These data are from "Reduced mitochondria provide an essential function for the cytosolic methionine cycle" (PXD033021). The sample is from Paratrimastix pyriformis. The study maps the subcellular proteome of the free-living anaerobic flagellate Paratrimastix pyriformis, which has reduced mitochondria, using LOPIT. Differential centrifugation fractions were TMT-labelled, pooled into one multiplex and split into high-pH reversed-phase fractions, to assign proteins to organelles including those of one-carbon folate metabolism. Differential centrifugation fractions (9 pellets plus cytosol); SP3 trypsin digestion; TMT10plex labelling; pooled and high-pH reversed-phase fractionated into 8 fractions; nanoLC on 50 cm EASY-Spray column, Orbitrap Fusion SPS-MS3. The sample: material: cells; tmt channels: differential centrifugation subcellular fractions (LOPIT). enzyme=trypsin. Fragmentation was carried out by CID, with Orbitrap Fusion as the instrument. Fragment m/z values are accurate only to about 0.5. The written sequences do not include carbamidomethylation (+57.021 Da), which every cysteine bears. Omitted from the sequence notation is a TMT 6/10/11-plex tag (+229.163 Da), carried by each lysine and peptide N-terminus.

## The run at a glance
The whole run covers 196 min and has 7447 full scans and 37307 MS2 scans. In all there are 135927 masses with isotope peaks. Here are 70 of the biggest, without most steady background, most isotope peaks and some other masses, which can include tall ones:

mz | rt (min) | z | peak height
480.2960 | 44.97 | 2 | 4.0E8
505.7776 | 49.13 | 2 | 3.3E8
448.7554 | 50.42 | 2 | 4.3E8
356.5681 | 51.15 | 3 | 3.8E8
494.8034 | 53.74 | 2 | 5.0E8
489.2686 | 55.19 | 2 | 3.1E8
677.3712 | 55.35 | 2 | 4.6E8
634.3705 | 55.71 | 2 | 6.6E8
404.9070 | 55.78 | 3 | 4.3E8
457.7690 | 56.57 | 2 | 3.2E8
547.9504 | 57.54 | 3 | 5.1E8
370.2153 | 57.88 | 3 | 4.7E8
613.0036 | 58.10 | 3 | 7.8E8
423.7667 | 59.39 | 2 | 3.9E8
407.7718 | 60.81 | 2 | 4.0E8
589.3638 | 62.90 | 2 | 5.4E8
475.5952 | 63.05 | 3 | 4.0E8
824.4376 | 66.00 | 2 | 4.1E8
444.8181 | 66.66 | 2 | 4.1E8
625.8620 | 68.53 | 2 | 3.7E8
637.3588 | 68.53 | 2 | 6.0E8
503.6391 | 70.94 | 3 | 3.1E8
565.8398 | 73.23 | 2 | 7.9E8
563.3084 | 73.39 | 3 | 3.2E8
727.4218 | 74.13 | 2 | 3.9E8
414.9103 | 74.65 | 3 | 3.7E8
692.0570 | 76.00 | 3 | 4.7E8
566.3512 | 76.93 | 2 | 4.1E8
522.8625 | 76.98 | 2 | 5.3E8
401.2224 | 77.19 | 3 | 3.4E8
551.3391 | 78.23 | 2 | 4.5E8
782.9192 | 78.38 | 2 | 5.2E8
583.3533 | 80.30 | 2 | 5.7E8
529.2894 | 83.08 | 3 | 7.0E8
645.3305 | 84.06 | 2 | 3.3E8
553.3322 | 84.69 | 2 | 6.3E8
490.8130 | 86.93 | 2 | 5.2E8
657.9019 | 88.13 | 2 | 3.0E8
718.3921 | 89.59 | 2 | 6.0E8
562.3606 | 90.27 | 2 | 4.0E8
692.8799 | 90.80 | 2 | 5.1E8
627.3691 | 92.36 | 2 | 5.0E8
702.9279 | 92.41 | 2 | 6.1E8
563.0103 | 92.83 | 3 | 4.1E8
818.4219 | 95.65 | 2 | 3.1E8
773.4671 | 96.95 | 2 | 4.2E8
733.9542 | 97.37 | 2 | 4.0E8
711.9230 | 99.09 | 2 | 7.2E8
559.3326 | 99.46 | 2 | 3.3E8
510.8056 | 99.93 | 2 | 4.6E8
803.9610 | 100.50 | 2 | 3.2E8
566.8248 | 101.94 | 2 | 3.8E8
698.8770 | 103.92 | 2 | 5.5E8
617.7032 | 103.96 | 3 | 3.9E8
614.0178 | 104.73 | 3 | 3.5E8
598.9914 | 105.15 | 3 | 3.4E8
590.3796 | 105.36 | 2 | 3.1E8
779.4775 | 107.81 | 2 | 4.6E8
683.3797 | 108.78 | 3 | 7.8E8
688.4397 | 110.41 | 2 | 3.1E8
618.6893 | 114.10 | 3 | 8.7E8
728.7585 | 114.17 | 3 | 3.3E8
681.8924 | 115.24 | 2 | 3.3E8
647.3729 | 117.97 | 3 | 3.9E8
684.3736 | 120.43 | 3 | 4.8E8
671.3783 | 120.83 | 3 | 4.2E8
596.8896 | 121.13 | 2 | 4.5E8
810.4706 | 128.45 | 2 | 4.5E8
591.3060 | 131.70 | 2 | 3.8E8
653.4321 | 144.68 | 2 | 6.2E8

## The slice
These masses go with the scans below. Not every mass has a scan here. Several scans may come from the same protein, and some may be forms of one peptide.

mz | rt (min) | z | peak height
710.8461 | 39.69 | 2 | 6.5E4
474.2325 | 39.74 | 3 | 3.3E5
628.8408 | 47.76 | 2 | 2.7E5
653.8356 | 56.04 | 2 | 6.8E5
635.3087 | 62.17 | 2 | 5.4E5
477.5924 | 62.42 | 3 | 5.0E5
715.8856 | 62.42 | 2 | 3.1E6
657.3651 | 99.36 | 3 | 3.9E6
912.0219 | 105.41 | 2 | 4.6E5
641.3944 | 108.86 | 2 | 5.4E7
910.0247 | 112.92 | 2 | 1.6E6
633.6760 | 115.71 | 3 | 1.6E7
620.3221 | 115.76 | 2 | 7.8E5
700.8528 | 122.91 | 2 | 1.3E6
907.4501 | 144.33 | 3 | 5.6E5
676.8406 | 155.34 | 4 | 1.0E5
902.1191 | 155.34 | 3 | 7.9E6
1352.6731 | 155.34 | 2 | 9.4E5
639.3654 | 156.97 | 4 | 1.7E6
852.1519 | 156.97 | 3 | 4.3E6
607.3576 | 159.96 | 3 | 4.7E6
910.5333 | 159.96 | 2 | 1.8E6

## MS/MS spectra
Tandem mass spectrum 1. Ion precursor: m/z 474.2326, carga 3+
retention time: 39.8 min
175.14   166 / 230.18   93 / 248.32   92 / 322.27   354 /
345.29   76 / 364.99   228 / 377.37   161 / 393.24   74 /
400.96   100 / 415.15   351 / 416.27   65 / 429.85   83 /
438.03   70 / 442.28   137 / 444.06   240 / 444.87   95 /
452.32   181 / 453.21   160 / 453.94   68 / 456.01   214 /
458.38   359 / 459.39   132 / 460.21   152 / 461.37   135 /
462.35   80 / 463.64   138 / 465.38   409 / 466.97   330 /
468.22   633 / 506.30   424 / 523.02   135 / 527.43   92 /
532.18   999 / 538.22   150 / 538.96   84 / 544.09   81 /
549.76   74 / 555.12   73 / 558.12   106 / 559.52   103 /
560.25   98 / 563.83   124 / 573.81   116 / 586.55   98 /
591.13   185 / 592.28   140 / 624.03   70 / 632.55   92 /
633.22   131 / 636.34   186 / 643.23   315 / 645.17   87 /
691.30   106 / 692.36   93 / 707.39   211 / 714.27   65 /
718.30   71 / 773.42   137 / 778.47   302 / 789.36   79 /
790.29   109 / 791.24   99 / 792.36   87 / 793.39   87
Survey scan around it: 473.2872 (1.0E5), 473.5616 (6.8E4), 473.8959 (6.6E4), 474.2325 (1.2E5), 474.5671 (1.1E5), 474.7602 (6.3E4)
Fragment ions: 532.18 (y9(2+)), 468.22 (p-H2O(3+)), 506.30 (y4), 458.38 (b6(2+)), 322.27 (y5(2+)), 643.23 (y5), 778.47 (b5), 707.39 (b4), 636.34 (b3), 175.14 (y1), 377.37 (y3), 523.02 (b7(2+) or y9-H2O(2+)), 393.24 (y7(2+)), 624.03 (b9(2+)), 714.27 (y6)
Peptide call: EYNAAHEAMR
Certainty: very likely, 95%
From: Nucleoprotein TPR (PAPYR_4421, A0ABQ8UKC9)

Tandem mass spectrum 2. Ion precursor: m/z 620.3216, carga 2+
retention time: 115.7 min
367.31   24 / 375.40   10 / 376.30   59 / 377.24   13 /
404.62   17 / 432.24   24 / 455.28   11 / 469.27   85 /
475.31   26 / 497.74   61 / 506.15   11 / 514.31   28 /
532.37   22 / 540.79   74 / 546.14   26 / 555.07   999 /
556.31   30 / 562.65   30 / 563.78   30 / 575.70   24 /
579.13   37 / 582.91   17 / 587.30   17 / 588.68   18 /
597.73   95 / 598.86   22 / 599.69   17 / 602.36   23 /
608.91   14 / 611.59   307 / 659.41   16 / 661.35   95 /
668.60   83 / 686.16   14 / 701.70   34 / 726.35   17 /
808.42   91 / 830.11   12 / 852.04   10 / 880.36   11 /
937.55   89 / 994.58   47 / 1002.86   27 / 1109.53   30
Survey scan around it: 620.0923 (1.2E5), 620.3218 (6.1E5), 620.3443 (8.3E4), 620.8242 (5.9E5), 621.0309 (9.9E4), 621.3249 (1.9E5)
Fragment ions: 555.07 (b7(2+)), 611.59 (p-H2O(2+)), 661.35 (b3), 808.42 (b4), 937.55 (b5), 469.27 (b5(2+)), 497.74 (b6(2+)), 994.58 (b6), 514.31 (b2), 367.31 (b1), 432.24 (y4)
Peptide call: HFFFEGNL
Certainty: near certain, 99%
From: Heat shock cognate protein 80 (PAPYR_10230, A0ABQ8UAM0)

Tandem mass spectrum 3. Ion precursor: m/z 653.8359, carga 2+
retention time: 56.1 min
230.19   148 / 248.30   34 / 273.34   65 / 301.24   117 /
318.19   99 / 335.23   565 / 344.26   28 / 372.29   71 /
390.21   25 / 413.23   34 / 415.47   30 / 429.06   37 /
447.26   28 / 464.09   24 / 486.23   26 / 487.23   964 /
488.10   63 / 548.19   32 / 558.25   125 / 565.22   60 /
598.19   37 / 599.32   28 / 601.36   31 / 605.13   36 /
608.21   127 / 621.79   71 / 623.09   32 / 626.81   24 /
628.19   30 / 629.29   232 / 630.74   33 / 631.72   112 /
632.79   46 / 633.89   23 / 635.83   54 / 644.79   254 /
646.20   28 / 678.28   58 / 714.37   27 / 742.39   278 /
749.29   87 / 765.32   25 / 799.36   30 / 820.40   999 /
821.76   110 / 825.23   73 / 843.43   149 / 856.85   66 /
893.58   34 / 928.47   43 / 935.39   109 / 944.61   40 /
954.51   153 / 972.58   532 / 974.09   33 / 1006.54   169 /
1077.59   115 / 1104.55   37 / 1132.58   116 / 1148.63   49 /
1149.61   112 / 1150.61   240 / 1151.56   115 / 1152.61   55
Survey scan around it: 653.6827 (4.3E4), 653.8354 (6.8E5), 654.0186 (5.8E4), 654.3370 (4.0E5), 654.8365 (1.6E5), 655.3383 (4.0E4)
Fragment ions: 820.40 (y7), 487.23 (b3), 335.23 (y2), 972.58 (b8), 742.39 (b6), 644.79 (p-H2O(2+)), 629.29 (b5), 1006.54 (y9), 954.51 (b8-H2O), 843.43 (b7), 558.25 (b4), 301.24 (b1), 1132.58 (b9), 935.39 (y8), 749.29 (y6), 372.29 (b2), 488.10 (b3 13C), 565.22 (y4), 678.28 (y5), 1104.55 (a9), 548.19 (y4-NH3), 601.36 (a5), 344.26 (a2), 714.37 (a6), 464.09 (y3)
Peptide call: AADAALTECR
Certainty: near certain, 99%
From: Nucleoprotein TPR (PAPYR_4421, A0ABQ8UKC9)

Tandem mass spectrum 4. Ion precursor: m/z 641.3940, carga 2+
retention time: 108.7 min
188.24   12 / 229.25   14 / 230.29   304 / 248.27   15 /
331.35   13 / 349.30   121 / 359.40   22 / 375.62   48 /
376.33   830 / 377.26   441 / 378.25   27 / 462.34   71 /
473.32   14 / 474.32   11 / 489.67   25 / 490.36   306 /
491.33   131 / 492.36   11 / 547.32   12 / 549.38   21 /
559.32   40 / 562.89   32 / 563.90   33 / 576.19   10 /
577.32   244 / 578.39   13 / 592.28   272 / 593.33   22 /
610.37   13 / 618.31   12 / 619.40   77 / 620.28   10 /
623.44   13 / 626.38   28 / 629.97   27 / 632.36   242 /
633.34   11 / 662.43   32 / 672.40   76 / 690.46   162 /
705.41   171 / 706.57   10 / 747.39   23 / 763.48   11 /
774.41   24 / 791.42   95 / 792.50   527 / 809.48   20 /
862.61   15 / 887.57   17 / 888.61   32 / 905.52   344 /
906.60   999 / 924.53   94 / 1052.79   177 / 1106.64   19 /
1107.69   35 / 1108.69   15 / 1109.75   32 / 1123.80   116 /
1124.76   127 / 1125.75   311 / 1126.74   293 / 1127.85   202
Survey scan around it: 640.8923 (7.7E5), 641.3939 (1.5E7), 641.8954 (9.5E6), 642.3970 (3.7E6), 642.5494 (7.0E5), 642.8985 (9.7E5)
Fragment ions: 906.60 (b6), 376.33 (y1), 792.50 (y5), 905.52 (y6), 490.36 (b2), 592.28 (y3), 577.32 (b3), 632.36 (p-H2O(2+)), 705.41 (y4), 690.46 (b4), 491.33 (y2), 349.30 (a1), 791.42 (b5), 672.40 (b4-H2O), 462.34 (a2), 559.32 (b3-H2O), 662.43 (a4), 593.33 (y3 13C), 359.40 (y1-NH3), 549.38 (a3), 578.39 (b3 13C), 492.36 (y2 13C), 706.57 (y4 13C)
Peptide call: FLSLTDK
Certainty: near certain, 99%
From: Heat shock cognate protein 80 (PAPYR_10230, A0ABQ8UAM0)

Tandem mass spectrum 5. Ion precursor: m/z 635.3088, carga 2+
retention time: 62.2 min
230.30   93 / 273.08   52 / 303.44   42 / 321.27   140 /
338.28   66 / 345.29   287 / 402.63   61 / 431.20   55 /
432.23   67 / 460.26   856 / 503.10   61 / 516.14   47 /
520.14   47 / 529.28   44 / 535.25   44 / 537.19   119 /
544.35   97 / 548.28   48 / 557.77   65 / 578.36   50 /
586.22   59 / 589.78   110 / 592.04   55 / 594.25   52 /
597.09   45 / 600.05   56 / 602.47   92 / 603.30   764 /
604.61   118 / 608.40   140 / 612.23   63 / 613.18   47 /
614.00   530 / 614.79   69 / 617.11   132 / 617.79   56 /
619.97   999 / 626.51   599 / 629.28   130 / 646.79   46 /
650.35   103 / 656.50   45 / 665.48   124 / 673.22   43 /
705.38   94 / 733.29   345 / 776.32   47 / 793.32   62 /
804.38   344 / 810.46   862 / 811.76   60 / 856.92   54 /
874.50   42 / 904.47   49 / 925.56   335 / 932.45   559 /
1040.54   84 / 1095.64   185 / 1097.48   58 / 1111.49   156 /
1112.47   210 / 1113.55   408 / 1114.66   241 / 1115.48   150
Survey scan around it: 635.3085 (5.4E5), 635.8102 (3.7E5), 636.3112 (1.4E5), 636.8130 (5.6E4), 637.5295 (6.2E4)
Fragment ions: 810.46 (y6), 460.26 (b2), 626.51 (p-H2O(2+)), 932.45 (b6), 733.29 (b4), 804.38 (b5), 925.56 (y7), 345.29 (b1), 1095.64 (b7), 321.27 (y2-NH3), 537.19 (y4), 650.35 (y5), 705.38 (a4), 432.23 (a2), 338.28 (y2), 793.32 (y6-NH3), 904.47 (a6)
Peptide call: DDCLAQYR
Certainty: near certain, 99%
From: Nucleoprotein TPR (PAPYR_4421, A0ABQ8UKC9)

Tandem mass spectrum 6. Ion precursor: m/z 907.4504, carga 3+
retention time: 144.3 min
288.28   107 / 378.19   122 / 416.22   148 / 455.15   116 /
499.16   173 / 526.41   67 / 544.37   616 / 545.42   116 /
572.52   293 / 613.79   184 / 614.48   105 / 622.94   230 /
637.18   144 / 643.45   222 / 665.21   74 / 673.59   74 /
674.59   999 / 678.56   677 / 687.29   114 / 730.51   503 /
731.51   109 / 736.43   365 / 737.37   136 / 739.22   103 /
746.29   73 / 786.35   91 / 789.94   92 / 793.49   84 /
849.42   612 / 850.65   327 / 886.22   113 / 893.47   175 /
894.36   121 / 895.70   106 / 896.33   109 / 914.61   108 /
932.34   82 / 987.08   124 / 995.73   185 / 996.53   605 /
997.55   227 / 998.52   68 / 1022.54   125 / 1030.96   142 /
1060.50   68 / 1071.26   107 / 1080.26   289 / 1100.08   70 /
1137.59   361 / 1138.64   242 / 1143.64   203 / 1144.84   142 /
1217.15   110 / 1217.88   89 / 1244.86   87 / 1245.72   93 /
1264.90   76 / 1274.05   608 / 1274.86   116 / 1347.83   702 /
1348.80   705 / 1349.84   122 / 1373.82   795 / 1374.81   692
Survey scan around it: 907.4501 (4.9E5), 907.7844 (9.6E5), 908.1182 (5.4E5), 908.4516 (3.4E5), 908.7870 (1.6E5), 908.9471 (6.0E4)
Fragment ions: 674.59 (y11(2+)), 1373.82 (b9), 1348.80 (y11 13C), 1347.83 (y11), 1374.81 (b9 13C), 544.37 (y4), 849.42 (b5), 1274.05 (b19(2+)), 996.53 (b6), 730.51 (y6), 736.43 (b4), 1137.59 (y9), 572.52 (b7(2+)), 1080.26 (b16-H2O(2+)), 1138.64 (y9 13C), 997.55 (b6 13C), 643.45 (y5), 1143.64 (b7), 893.47 (y7), 416.22 (y3), 1144.84 (b7 13C), 737.37 (b4 13C), 1022.54 (y8), 987.08 (b14-H2O(2+)), 894.36 (y7 13C), 545.42 (y4 13C), 1217.15 (b18(2+)), 731.51 (y6 13C), 914.61 (b13(2+)), 288.28 (y2), 739.22 (y12(2+)), 1264.90 (b19-H2O(2+)), 526.41 (y4-H2O)
Peptide call: DYEVLFM(ox)TEPIDEYSVQQLR
Certainty: near certain, 99%
From: Heat shock cognate protein 80 (PAPYR_10230, A0ABQ8UAM0)

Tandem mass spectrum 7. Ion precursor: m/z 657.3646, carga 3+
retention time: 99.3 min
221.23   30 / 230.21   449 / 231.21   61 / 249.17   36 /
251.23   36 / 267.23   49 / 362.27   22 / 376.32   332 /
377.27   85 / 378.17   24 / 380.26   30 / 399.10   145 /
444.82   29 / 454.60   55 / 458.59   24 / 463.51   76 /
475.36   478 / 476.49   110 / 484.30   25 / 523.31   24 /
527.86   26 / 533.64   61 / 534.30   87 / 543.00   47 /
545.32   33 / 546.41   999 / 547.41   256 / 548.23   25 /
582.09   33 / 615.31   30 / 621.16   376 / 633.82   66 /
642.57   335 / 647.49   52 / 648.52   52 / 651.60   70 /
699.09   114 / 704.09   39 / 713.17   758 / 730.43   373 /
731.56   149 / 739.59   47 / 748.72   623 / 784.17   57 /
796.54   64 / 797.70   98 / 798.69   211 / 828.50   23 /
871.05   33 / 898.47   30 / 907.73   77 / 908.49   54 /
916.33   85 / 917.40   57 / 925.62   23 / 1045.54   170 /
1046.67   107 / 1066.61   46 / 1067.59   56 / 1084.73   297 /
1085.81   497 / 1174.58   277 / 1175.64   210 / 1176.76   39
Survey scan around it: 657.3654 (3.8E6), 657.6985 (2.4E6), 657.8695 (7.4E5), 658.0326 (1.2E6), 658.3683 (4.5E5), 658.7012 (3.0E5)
Fragment ions: 546.41 (y3), 713.17 (b10(2+)), 748.72 (b11(2+)), 475.36 (y2), 621.16 (y8(2+)), 730.43 (b5), 376.32 (y1), 1174.58 (b8), 547.41 (y3 13C), 1175.64 (b8 13C), 1045.54 (b7), 731.56 (b5 13C), 399.10 (y5(2+)), 476.49 (y2 13C), 1046.67 (b7 13C), 797.70 (b12(2+)), 377.27 (y1 13C), 463.51 (y6(2+)), 796.54 (y5), 615.31 (b4), 898.47 (b6-H2O), 527.86 (y7(2+)), 523.31 (b7(2+)), 925.62 (y6)
Peptide call: ALSNDWEEHLAVK
Certainty: near certain, 99%
From: Heat shock cognate protein 80 (PAPYR_10230, A0ABQ8UAM0)

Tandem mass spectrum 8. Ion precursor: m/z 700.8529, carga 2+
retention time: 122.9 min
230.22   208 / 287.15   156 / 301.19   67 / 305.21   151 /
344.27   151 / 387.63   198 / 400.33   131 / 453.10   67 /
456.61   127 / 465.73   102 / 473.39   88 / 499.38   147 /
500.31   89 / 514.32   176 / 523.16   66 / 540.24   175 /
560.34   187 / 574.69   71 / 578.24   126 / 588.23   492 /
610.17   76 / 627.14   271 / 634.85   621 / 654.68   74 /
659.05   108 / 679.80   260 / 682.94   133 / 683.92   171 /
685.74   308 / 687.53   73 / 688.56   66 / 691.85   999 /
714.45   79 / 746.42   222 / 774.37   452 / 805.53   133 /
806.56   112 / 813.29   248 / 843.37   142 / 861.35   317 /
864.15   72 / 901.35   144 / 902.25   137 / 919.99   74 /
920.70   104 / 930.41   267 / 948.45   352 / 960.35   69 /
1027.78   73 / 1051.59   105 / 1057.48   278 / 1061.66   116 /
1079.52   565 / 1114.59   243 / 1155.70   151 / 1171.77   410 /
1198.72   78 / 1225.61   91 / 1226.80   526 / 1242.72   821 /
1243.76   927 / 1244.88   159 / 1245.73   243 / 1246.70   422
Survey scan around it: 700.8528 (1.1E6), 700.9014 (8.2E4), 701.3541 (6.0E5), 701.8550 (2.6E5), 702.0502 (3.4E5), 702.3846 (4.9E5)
Fragment ions: 691.85 (p-H2O(2+)), 1079.52 (b8), 1226.80 (b9), 588.23 (b4), 774.37 (b5), 948.45 (b7), 861.35 (b6), 1057.48 (y8), 627.14 (y5), 930.41 (b7-H2O), 813.29 (y6), 1114.59 (y9), 746.42 (a5), 560.34 (a4), 540.24 (y4), 287.15 (b1), 305.21 (y2-NH3 or y5-H2O(2+)), 344.27 (b2), 843.37 (b6-H2O), 610.17 (y5-NH3), 960.35 (y7), 453.10 (y3), 523.16 (y4-NH3)
Peptide call: GGPFWSSMFR
Certainty: near certain, 99%
From: Uncharacterized protein (PAPYR_2476, A0ABQ8UPE3)

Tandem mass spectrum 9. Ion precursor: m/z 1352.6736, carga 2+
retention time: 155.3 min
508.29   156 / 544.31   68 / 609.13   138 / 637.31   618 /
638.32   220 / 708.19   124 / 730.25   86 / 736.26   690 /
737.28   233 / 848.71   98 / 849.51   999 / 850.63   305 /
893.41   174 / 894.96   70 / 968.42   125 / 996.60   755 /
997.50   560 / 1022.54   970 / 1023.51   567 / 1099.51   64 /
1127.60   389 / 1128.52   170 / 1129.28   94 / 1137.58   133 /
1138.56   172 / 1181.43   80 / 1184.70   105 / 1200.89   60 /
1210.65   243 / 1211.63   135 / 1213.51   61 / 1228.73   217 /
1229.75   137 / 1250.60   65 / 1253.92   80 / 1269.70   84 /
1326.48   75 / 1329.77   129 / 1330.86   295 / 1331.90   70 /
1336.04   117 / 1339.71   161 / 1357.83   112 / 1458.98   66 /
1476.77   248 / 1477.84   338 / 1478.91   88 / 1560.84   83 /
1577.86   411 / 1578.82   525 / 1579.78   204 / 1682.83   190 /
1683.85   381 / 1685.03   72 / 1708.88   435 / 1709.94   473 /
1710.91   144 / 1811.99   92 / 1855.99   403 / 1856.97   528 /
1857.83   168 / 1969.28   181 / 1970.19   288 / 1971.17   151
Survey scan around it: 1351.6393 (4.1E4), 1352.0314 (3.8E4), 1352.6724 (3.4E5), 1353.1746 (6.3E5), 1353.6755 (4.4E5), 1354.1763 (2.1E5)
Relative to scan 6, this peptide measures about 16.00 Da lighter. The peaks in common include scan 6's b4, b5, b6, y4, y7, y8 and y9. Shifted by that mass: that scan's b7 to 1127.60, b9 to 1357.83.
Fragment ions: 849.51 (b5), 1022.54 (y8), 996.60 (b6), 736.26 (b4), 637.31 (b3), 1023.51 (y8 13C), 997.50 (b6 13C), 1856.97 (y15 13C), 1709.94 (y14 13C), 1708.88 (y14), 1577.86 (y13), 1855.99 (y15), 1127.60 (b7), 850.63 (b5 13C), 1476.77 (y12), 1210.65 (b8-H2O), 737.28 (b4 13C), 638.32 (b3 13C), 1228.73 (b8), 1682.83 (b12), 893.41 (y7), 1128.52 (b7 13C), 1339.71 (b9-H2O), 508.29 (b2), 1229.75 (b8 13C), 1211.63 (b8-H2O 13C), 1137.58 (y9), 1329.77 (y11-H2O or a9), 1357.83 (b9), 1811.99 (b13), 1560.84 (y13-NH3), 544.31 (y4), 1250.60 (y10)
Peptide call: DYEVLFMTEPIDEYSVQQLR
Certainty: near certain, 99%
From: Heat shock cognate protein 80 (PAPYR_10230, A0ABQ8UAM0)

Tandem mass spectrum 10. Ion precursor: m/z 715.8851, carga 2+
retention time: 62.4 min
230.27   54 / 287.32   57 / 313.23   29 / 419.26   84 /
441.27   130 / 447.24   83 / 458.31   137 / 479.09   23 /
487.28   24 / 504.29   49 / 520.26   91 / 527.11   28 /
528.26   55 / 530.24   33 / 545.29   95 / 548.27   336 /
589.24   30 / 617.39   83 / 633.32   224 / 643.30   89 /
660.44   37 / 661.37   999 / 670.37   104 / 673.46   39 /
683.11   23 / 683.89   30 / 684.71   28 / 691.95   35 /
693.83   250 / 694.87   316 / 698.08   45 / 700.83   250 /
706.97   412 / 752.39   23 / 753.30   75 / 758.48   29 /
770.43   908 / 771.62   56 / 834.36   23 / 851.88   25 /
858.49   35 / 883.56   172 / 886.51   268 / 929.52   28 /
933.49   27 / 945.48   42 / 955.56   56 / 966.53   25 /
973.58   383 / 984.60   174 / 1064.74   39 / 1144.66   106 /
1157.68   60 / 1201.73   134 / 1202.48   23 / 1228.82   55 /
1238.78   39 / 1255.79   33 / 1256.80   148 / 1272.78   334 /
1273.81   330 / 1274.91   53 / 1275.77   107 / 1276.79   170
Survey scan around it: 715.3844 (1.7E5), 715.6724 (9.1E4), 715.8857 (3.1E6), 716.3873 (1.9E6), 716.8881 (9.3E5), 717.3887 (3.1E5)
Fragment ions: 661.37 (b4), 770.43 (y7), 706.97 (p-H2O(2+)), 973.58 (b7), 548.27 (b3), 886.51 (b6), 633.32 (a4), 984.60 (y9), 883.56 (y8), 1256.80 (b10), 458.31 (y4), 441.27 (y4-NH3), 1144.66 (y10), 545.29 (y5), 520.26 (a3), 643.30 (b4-H2O), 419.26 (a2), 447.24 (b2), 1157.68 (b9), 287.32 (b1), 771.62 (y7 13C), 955.56 (b7-H2O), 528.26 (y5-NH3), 1238.78 (b10-H2O), 673.46 (y6), 858.49 (a6), 530.24 (b3-H2O), 758.48 (b5), 966.53 (y9-H2O), 752.39 (y7-H2O)
Peptide call: GCTLPQSPSVR
Certainty: near certain, 99%
From: Uncharacterized protein (PAPYR_2476, A0ABQ8UPE3)

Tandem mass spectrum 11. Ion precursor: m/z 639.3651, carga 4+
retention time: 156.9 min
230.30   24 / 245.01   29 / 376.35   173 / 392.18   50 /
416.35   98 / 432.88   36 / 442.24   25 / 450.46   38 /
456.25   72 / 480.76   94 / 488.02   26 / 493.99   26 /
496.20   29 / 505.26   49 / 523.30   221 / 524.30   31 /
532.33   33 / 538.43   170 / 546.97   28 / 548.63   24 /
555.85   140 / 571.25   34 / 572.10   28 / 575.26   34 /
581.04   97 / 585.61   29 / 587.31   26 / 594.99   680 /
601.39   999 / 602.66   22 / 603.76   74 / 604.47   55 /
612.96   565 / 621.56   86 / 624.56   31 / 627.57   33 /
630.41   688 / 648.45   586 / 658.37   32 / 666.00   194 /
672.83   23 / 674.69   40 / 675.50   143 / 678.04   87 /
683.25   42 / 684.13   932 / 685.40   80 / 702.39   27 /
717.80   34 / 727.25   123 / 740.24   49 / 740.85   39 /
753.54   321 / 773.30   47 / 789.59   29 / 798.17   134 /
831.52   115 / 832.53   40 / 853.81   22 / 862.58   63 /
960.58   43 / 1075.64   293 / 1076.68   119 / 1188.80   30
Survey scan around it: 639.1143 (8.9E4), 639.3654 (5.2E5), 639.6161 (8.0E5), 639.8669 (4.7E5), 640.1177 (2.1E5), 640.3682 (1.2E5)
Fragment ions: 684.13 (y8(2+)), 630.41 (b9(2+)), 594.99 (b8(2+)), 648.45 (y7(2+)), 612.96 (y6(2+)), 753.54 (y4), 1075.64 (b7), 523.30 (y2), 666.00 (b10(2+)), 376.35 (y1), 538.43 (b7(2+)), 555.85 (y5(2+)), 798.17 (y10(2+)), 1076.68 (b7 13C), 831.52 (b5), 416.35 (b5(2+)), 480.76 (b6(2+)), 862.58 (y11(2+)), 960.58 (b6), 832.53 (b5 13C), 571.25 (b3), 524.30 (y2 13C), 1188.80 (b8), 442.24 (b2)
Peptide call: VIELFEDIAANKDDFK
Certainty: near certain, 99%
From: Heat shock cognate protein 80 (PAPYR_10230, A0ABQ8UAM0)

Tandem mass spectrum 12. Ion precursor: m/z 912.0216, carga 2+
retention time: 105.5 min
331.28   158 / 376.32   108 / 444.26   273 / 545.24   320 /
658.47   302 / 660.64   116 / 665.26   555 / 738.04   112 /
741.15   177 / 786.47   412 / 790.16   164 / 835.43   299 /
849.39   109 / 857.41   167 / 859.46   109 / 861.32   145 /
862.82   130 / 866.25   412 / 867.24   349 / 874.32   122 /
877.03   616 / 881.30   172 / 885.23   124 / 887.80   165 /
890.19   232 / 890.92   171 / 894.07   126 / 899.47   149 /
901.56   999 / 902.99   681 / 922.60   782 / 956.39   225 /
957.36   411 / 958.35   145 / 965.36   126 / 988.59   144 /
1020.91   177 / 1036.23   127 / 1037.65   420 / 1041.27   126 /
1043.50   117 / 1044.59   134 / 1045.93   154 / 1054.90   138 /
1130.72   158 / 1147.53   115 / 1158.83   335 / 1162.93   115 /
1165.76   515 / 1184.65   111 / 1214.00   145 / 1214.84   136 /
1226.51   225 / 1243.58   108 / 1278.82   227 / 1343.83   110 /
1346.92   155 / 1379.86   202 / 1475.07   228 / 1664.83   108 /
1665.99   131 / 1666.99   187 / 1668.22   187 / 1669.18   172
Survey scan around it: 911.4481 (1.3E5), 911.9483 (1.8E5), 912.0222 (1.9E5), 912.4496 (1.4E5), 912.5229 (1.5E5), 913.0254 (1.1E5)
Fragment ions: 901.56 (b6), 922.60 (y7), 902.99 (p-H2O(2+)), 665.26 (y4), 1165.76 (y9), 1037.65 (y8), 786.47 (b5), 1158.83 (b9), 545.24 (b3), 658.47 (b4), 835.43 (y6), 444.26 (b2), 1278.82 (y10), 1379.86 (y11), 331.28 (b1), 1130.72 (a9), 1346.92 (b11), 988.59 (b7), 376.32 (y1)
Peptide call: TLTIQDSGIGMTK
Certainty: near certain, 99%
From: Heat shock cognate protein 80 (PAPYR_10230, A0ABQ8UAM0)

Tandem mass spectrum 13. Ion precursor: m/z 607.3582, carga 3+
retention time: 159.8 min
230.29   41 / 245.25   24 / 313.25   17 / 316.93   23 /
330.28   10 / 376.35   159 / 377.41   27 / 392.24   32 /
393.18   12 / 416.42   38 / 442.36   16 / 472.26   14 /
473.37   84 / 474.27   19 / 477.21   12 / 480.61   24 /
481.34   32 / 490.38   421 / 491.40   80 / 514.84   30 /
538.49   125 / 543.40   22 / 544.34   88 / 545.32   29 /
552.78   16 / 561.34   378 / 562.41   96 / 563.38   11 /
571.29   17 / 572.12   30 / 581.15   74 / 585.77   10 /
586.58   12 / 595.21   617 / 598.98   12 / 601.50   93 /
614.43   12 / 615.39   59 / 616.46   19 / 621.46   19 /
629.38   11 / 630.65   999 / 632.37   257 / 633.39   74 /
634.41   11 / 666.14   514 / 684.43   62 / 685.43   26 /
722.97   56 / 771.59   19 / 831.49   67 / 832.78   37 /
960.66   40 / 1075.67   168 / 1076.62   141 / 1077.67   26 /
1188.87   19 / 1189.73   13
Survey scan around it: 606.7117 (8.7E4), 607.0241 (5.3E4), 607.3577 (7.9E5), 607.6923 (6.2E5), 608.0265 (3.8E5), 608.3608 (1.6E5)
Relative to scan 11, the neutral mass is about 734.38 Da lighter. The peaks in common include scan 11's b5, b6, b7, b7(2+), b8(2+), b9(2+), b10(2+) and y1. Shifted by that mass, divided by the ion's charge: that scan's y8(2+) to 316.93 (y4(2+) here).
Fragment ions: 630.65 (b9(2+)), 595.21 (b8(2+)), 666.14 (b10(2+)), 490.38 (y2), 561.34 (y3), 632.37 (y4), 1075.67 (b7), 376.35 (y1), 1076.62 (b7 13C), 538.49 (b7(2+)), 562.41 (y3 13C), 601.50 (p-H2O(3+)), 544.34 (y3-NH3), 473.37 (y2-NH3), 491.40 (y2 13C), 633.39 (y4 13C), 831.49 (b5), 684.43 (b4), 615.39 (y4-NH3), 722.97 (b11(2+)), 960.66 (b6), 545.32 (y3-NH3 13C), 377.41 (y1 13C), 685.43 (b4 13C), 316.93 (y4(2+)), 616.46 (y4-NH3 13C), 474.27 (y2-NH3 13C), 442.36 (b2)
Peptide call: VIELFEDIAANK
Certainty: near certain, 99%
From: Heat shock cognate protein 80 (PAPYR_10230, A0ABQ8UAM0)

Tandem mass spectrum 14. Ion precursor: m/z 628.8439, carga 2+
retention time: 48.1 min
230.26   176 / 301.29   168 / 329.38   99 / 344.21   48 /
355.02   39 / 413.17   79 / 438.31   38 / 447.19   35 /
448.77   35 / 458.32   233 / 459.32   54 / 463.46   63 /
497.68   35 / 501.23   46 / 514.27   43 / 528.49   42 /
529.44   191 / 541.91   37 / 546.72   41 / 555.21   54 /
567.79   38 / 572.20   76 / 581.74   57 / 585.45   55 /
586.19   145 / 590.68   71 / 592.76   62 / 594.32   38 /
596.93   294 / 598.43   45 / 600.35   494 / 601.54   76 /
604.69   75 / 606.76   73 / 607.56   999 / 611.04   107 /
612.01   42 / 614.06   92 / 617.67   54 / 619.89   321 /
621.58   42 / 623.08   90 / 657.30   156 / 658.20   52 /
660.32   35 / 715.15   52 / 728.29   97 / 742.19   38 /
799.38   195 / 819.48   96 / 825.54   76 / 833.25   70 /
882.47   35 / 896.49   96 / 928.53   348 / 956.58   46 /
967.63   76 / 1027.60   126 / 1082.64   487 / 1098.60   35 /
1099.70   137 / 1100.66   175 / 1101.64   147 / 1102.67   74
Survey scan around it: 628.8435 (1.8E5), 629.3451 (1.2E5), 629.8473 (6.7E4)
Fragment ions: 600.35 (b4), 1082.64 (b9), 928.53 (y9), 619.89 (p-H2O(2+)), 458.32 (b2), 799.38 (y8), 529.44 (b3), 301.29 (a1), 657.30 (y6), 329.38 (b1 or y6(2+)), 728.29 (y7), 896.49 (b7), 825.54 (b6), 967.63 (b8), 601.54 (b4 13C), 459.32 (b2 13C), 658.20 (y6 13C), 344.21 (y3-NH3), 501.23 (a3)
Peptide call: VEAAPQAADR
Certainty: near certain, 99%
From: Nucleoprotein TPR (PAPYR_4421, A0ABQ8UKC9)

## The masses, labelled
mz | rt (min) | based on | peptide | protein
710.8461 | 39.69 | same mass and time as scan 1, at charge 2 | EYNAAHEAMR | Nucleoprotein TPR (A0ABQ8UKC9)
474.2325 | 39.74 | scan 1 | EYNAAHEAMR | Nucleoprotein TPR (A0ABQ8UKC9)
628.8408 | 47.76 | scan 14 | VEAAPQAADR | Nucleoprotein TPR (A0ABQ8UKC9)
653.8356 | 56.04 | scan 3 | AADAALTECR | Nucleoprotein TPR (A0ABQ8UKC9)
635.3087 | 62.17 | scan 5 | DDCLAQYR | Nucleoprotein TPR (A0ABQ8UKC9)
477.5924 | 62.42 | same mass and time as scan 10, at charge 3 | GCTLPQSPSVR | Uncharacterized protein (A0ABQ8UPE3)
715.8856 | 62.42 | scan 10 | GCTLPQSPSVR | Uncharacterized protein (A0ABQ8UPE3)
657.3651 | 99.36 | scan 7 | ALSNDWEEHLAVK | Heat shock cognate protein 80 (A0ABQ8UAM0)
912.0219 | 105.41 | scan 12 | TLTIQDSGIGMTK | Heat shock cognate protein 80 (A0ABQ8UAM0)
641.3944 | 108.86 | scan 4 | FLSLTDK | Heat shock cognate protein 80 (A0ABQ8UAM0)
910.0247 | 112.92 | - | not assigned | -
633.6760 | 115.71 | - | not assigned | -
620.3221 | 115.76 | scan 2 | HFFFEGNL | Heat shock cognate protein 80 (A0ABQ8UAM0)
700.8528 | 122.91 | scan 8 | GGPFWSSMFR | Uncharacterized protein (A0ABQ8UPE3)
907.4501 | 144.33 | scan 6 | DYEVLFM(ox)TEPIDEYSVQQLR | Heat shock cognate protein 80 (A0ABQ8UAM0)
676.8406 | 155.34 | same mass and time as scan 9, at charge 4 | DYEVLFMTEPIDEYSVQQLR | Heat shock cognate protein 80 (A0ABQ8UAM0)
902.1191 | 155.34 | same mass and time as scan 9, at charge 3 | DYEVLFMTEPIDEYSVQQLR | Heat shock cognate protein 80 (A0ABQ8UAM0)
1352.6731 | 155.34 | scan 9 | DYEVLFMTEPIDEYSVQQLR | Heat shock cognate protein 80 (A0ABQ8UAM0)
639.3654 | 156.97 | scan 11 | VIELFEDIAANKDDFK | Heat shock cognate protein 80 (A0ABQ8UAM0)
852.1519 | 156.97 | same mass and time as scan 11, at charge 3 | VIELFEDIAANKDDFK | Heat shock cognate protein 80 (A0ABQ8UAM0)
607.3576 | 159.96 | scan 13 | VIELFEDIAANK | Heat shock cognate protein 80 (A0ABQ8UAM0)
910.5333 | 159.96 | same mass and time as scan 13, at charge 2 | VIELFEDIAANK | Heat shock cognate protein 80 (A0ABQ8UAM0)

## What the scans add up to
- Scans 1, 3, 5 and 14: 4 peptides of Nucleoprotein TPR (PAPYR_4421, A0ABQ8UKC9). These scans cover residues 311-320, 653-662, 1308-1315 and 1619-1628 of its 2478 residues.
- Scans 2, 4, 6, 7, 9, 11, 12 and 13: 7 peptides of Heat shock cognate protein 80 (PAPYR_10230, A0ABQ8UAM0). These scans cover residues 51-57, 78-90, 292-312, 397-412 and 492-511 of its 721 residues.
- Scans 8 and 10: 2 peptides of Uncharacterized protein (PAPYR_2476, A0ABQ8UPE3). These scans cover residues 82-92 and 100-109 of its 278 residues.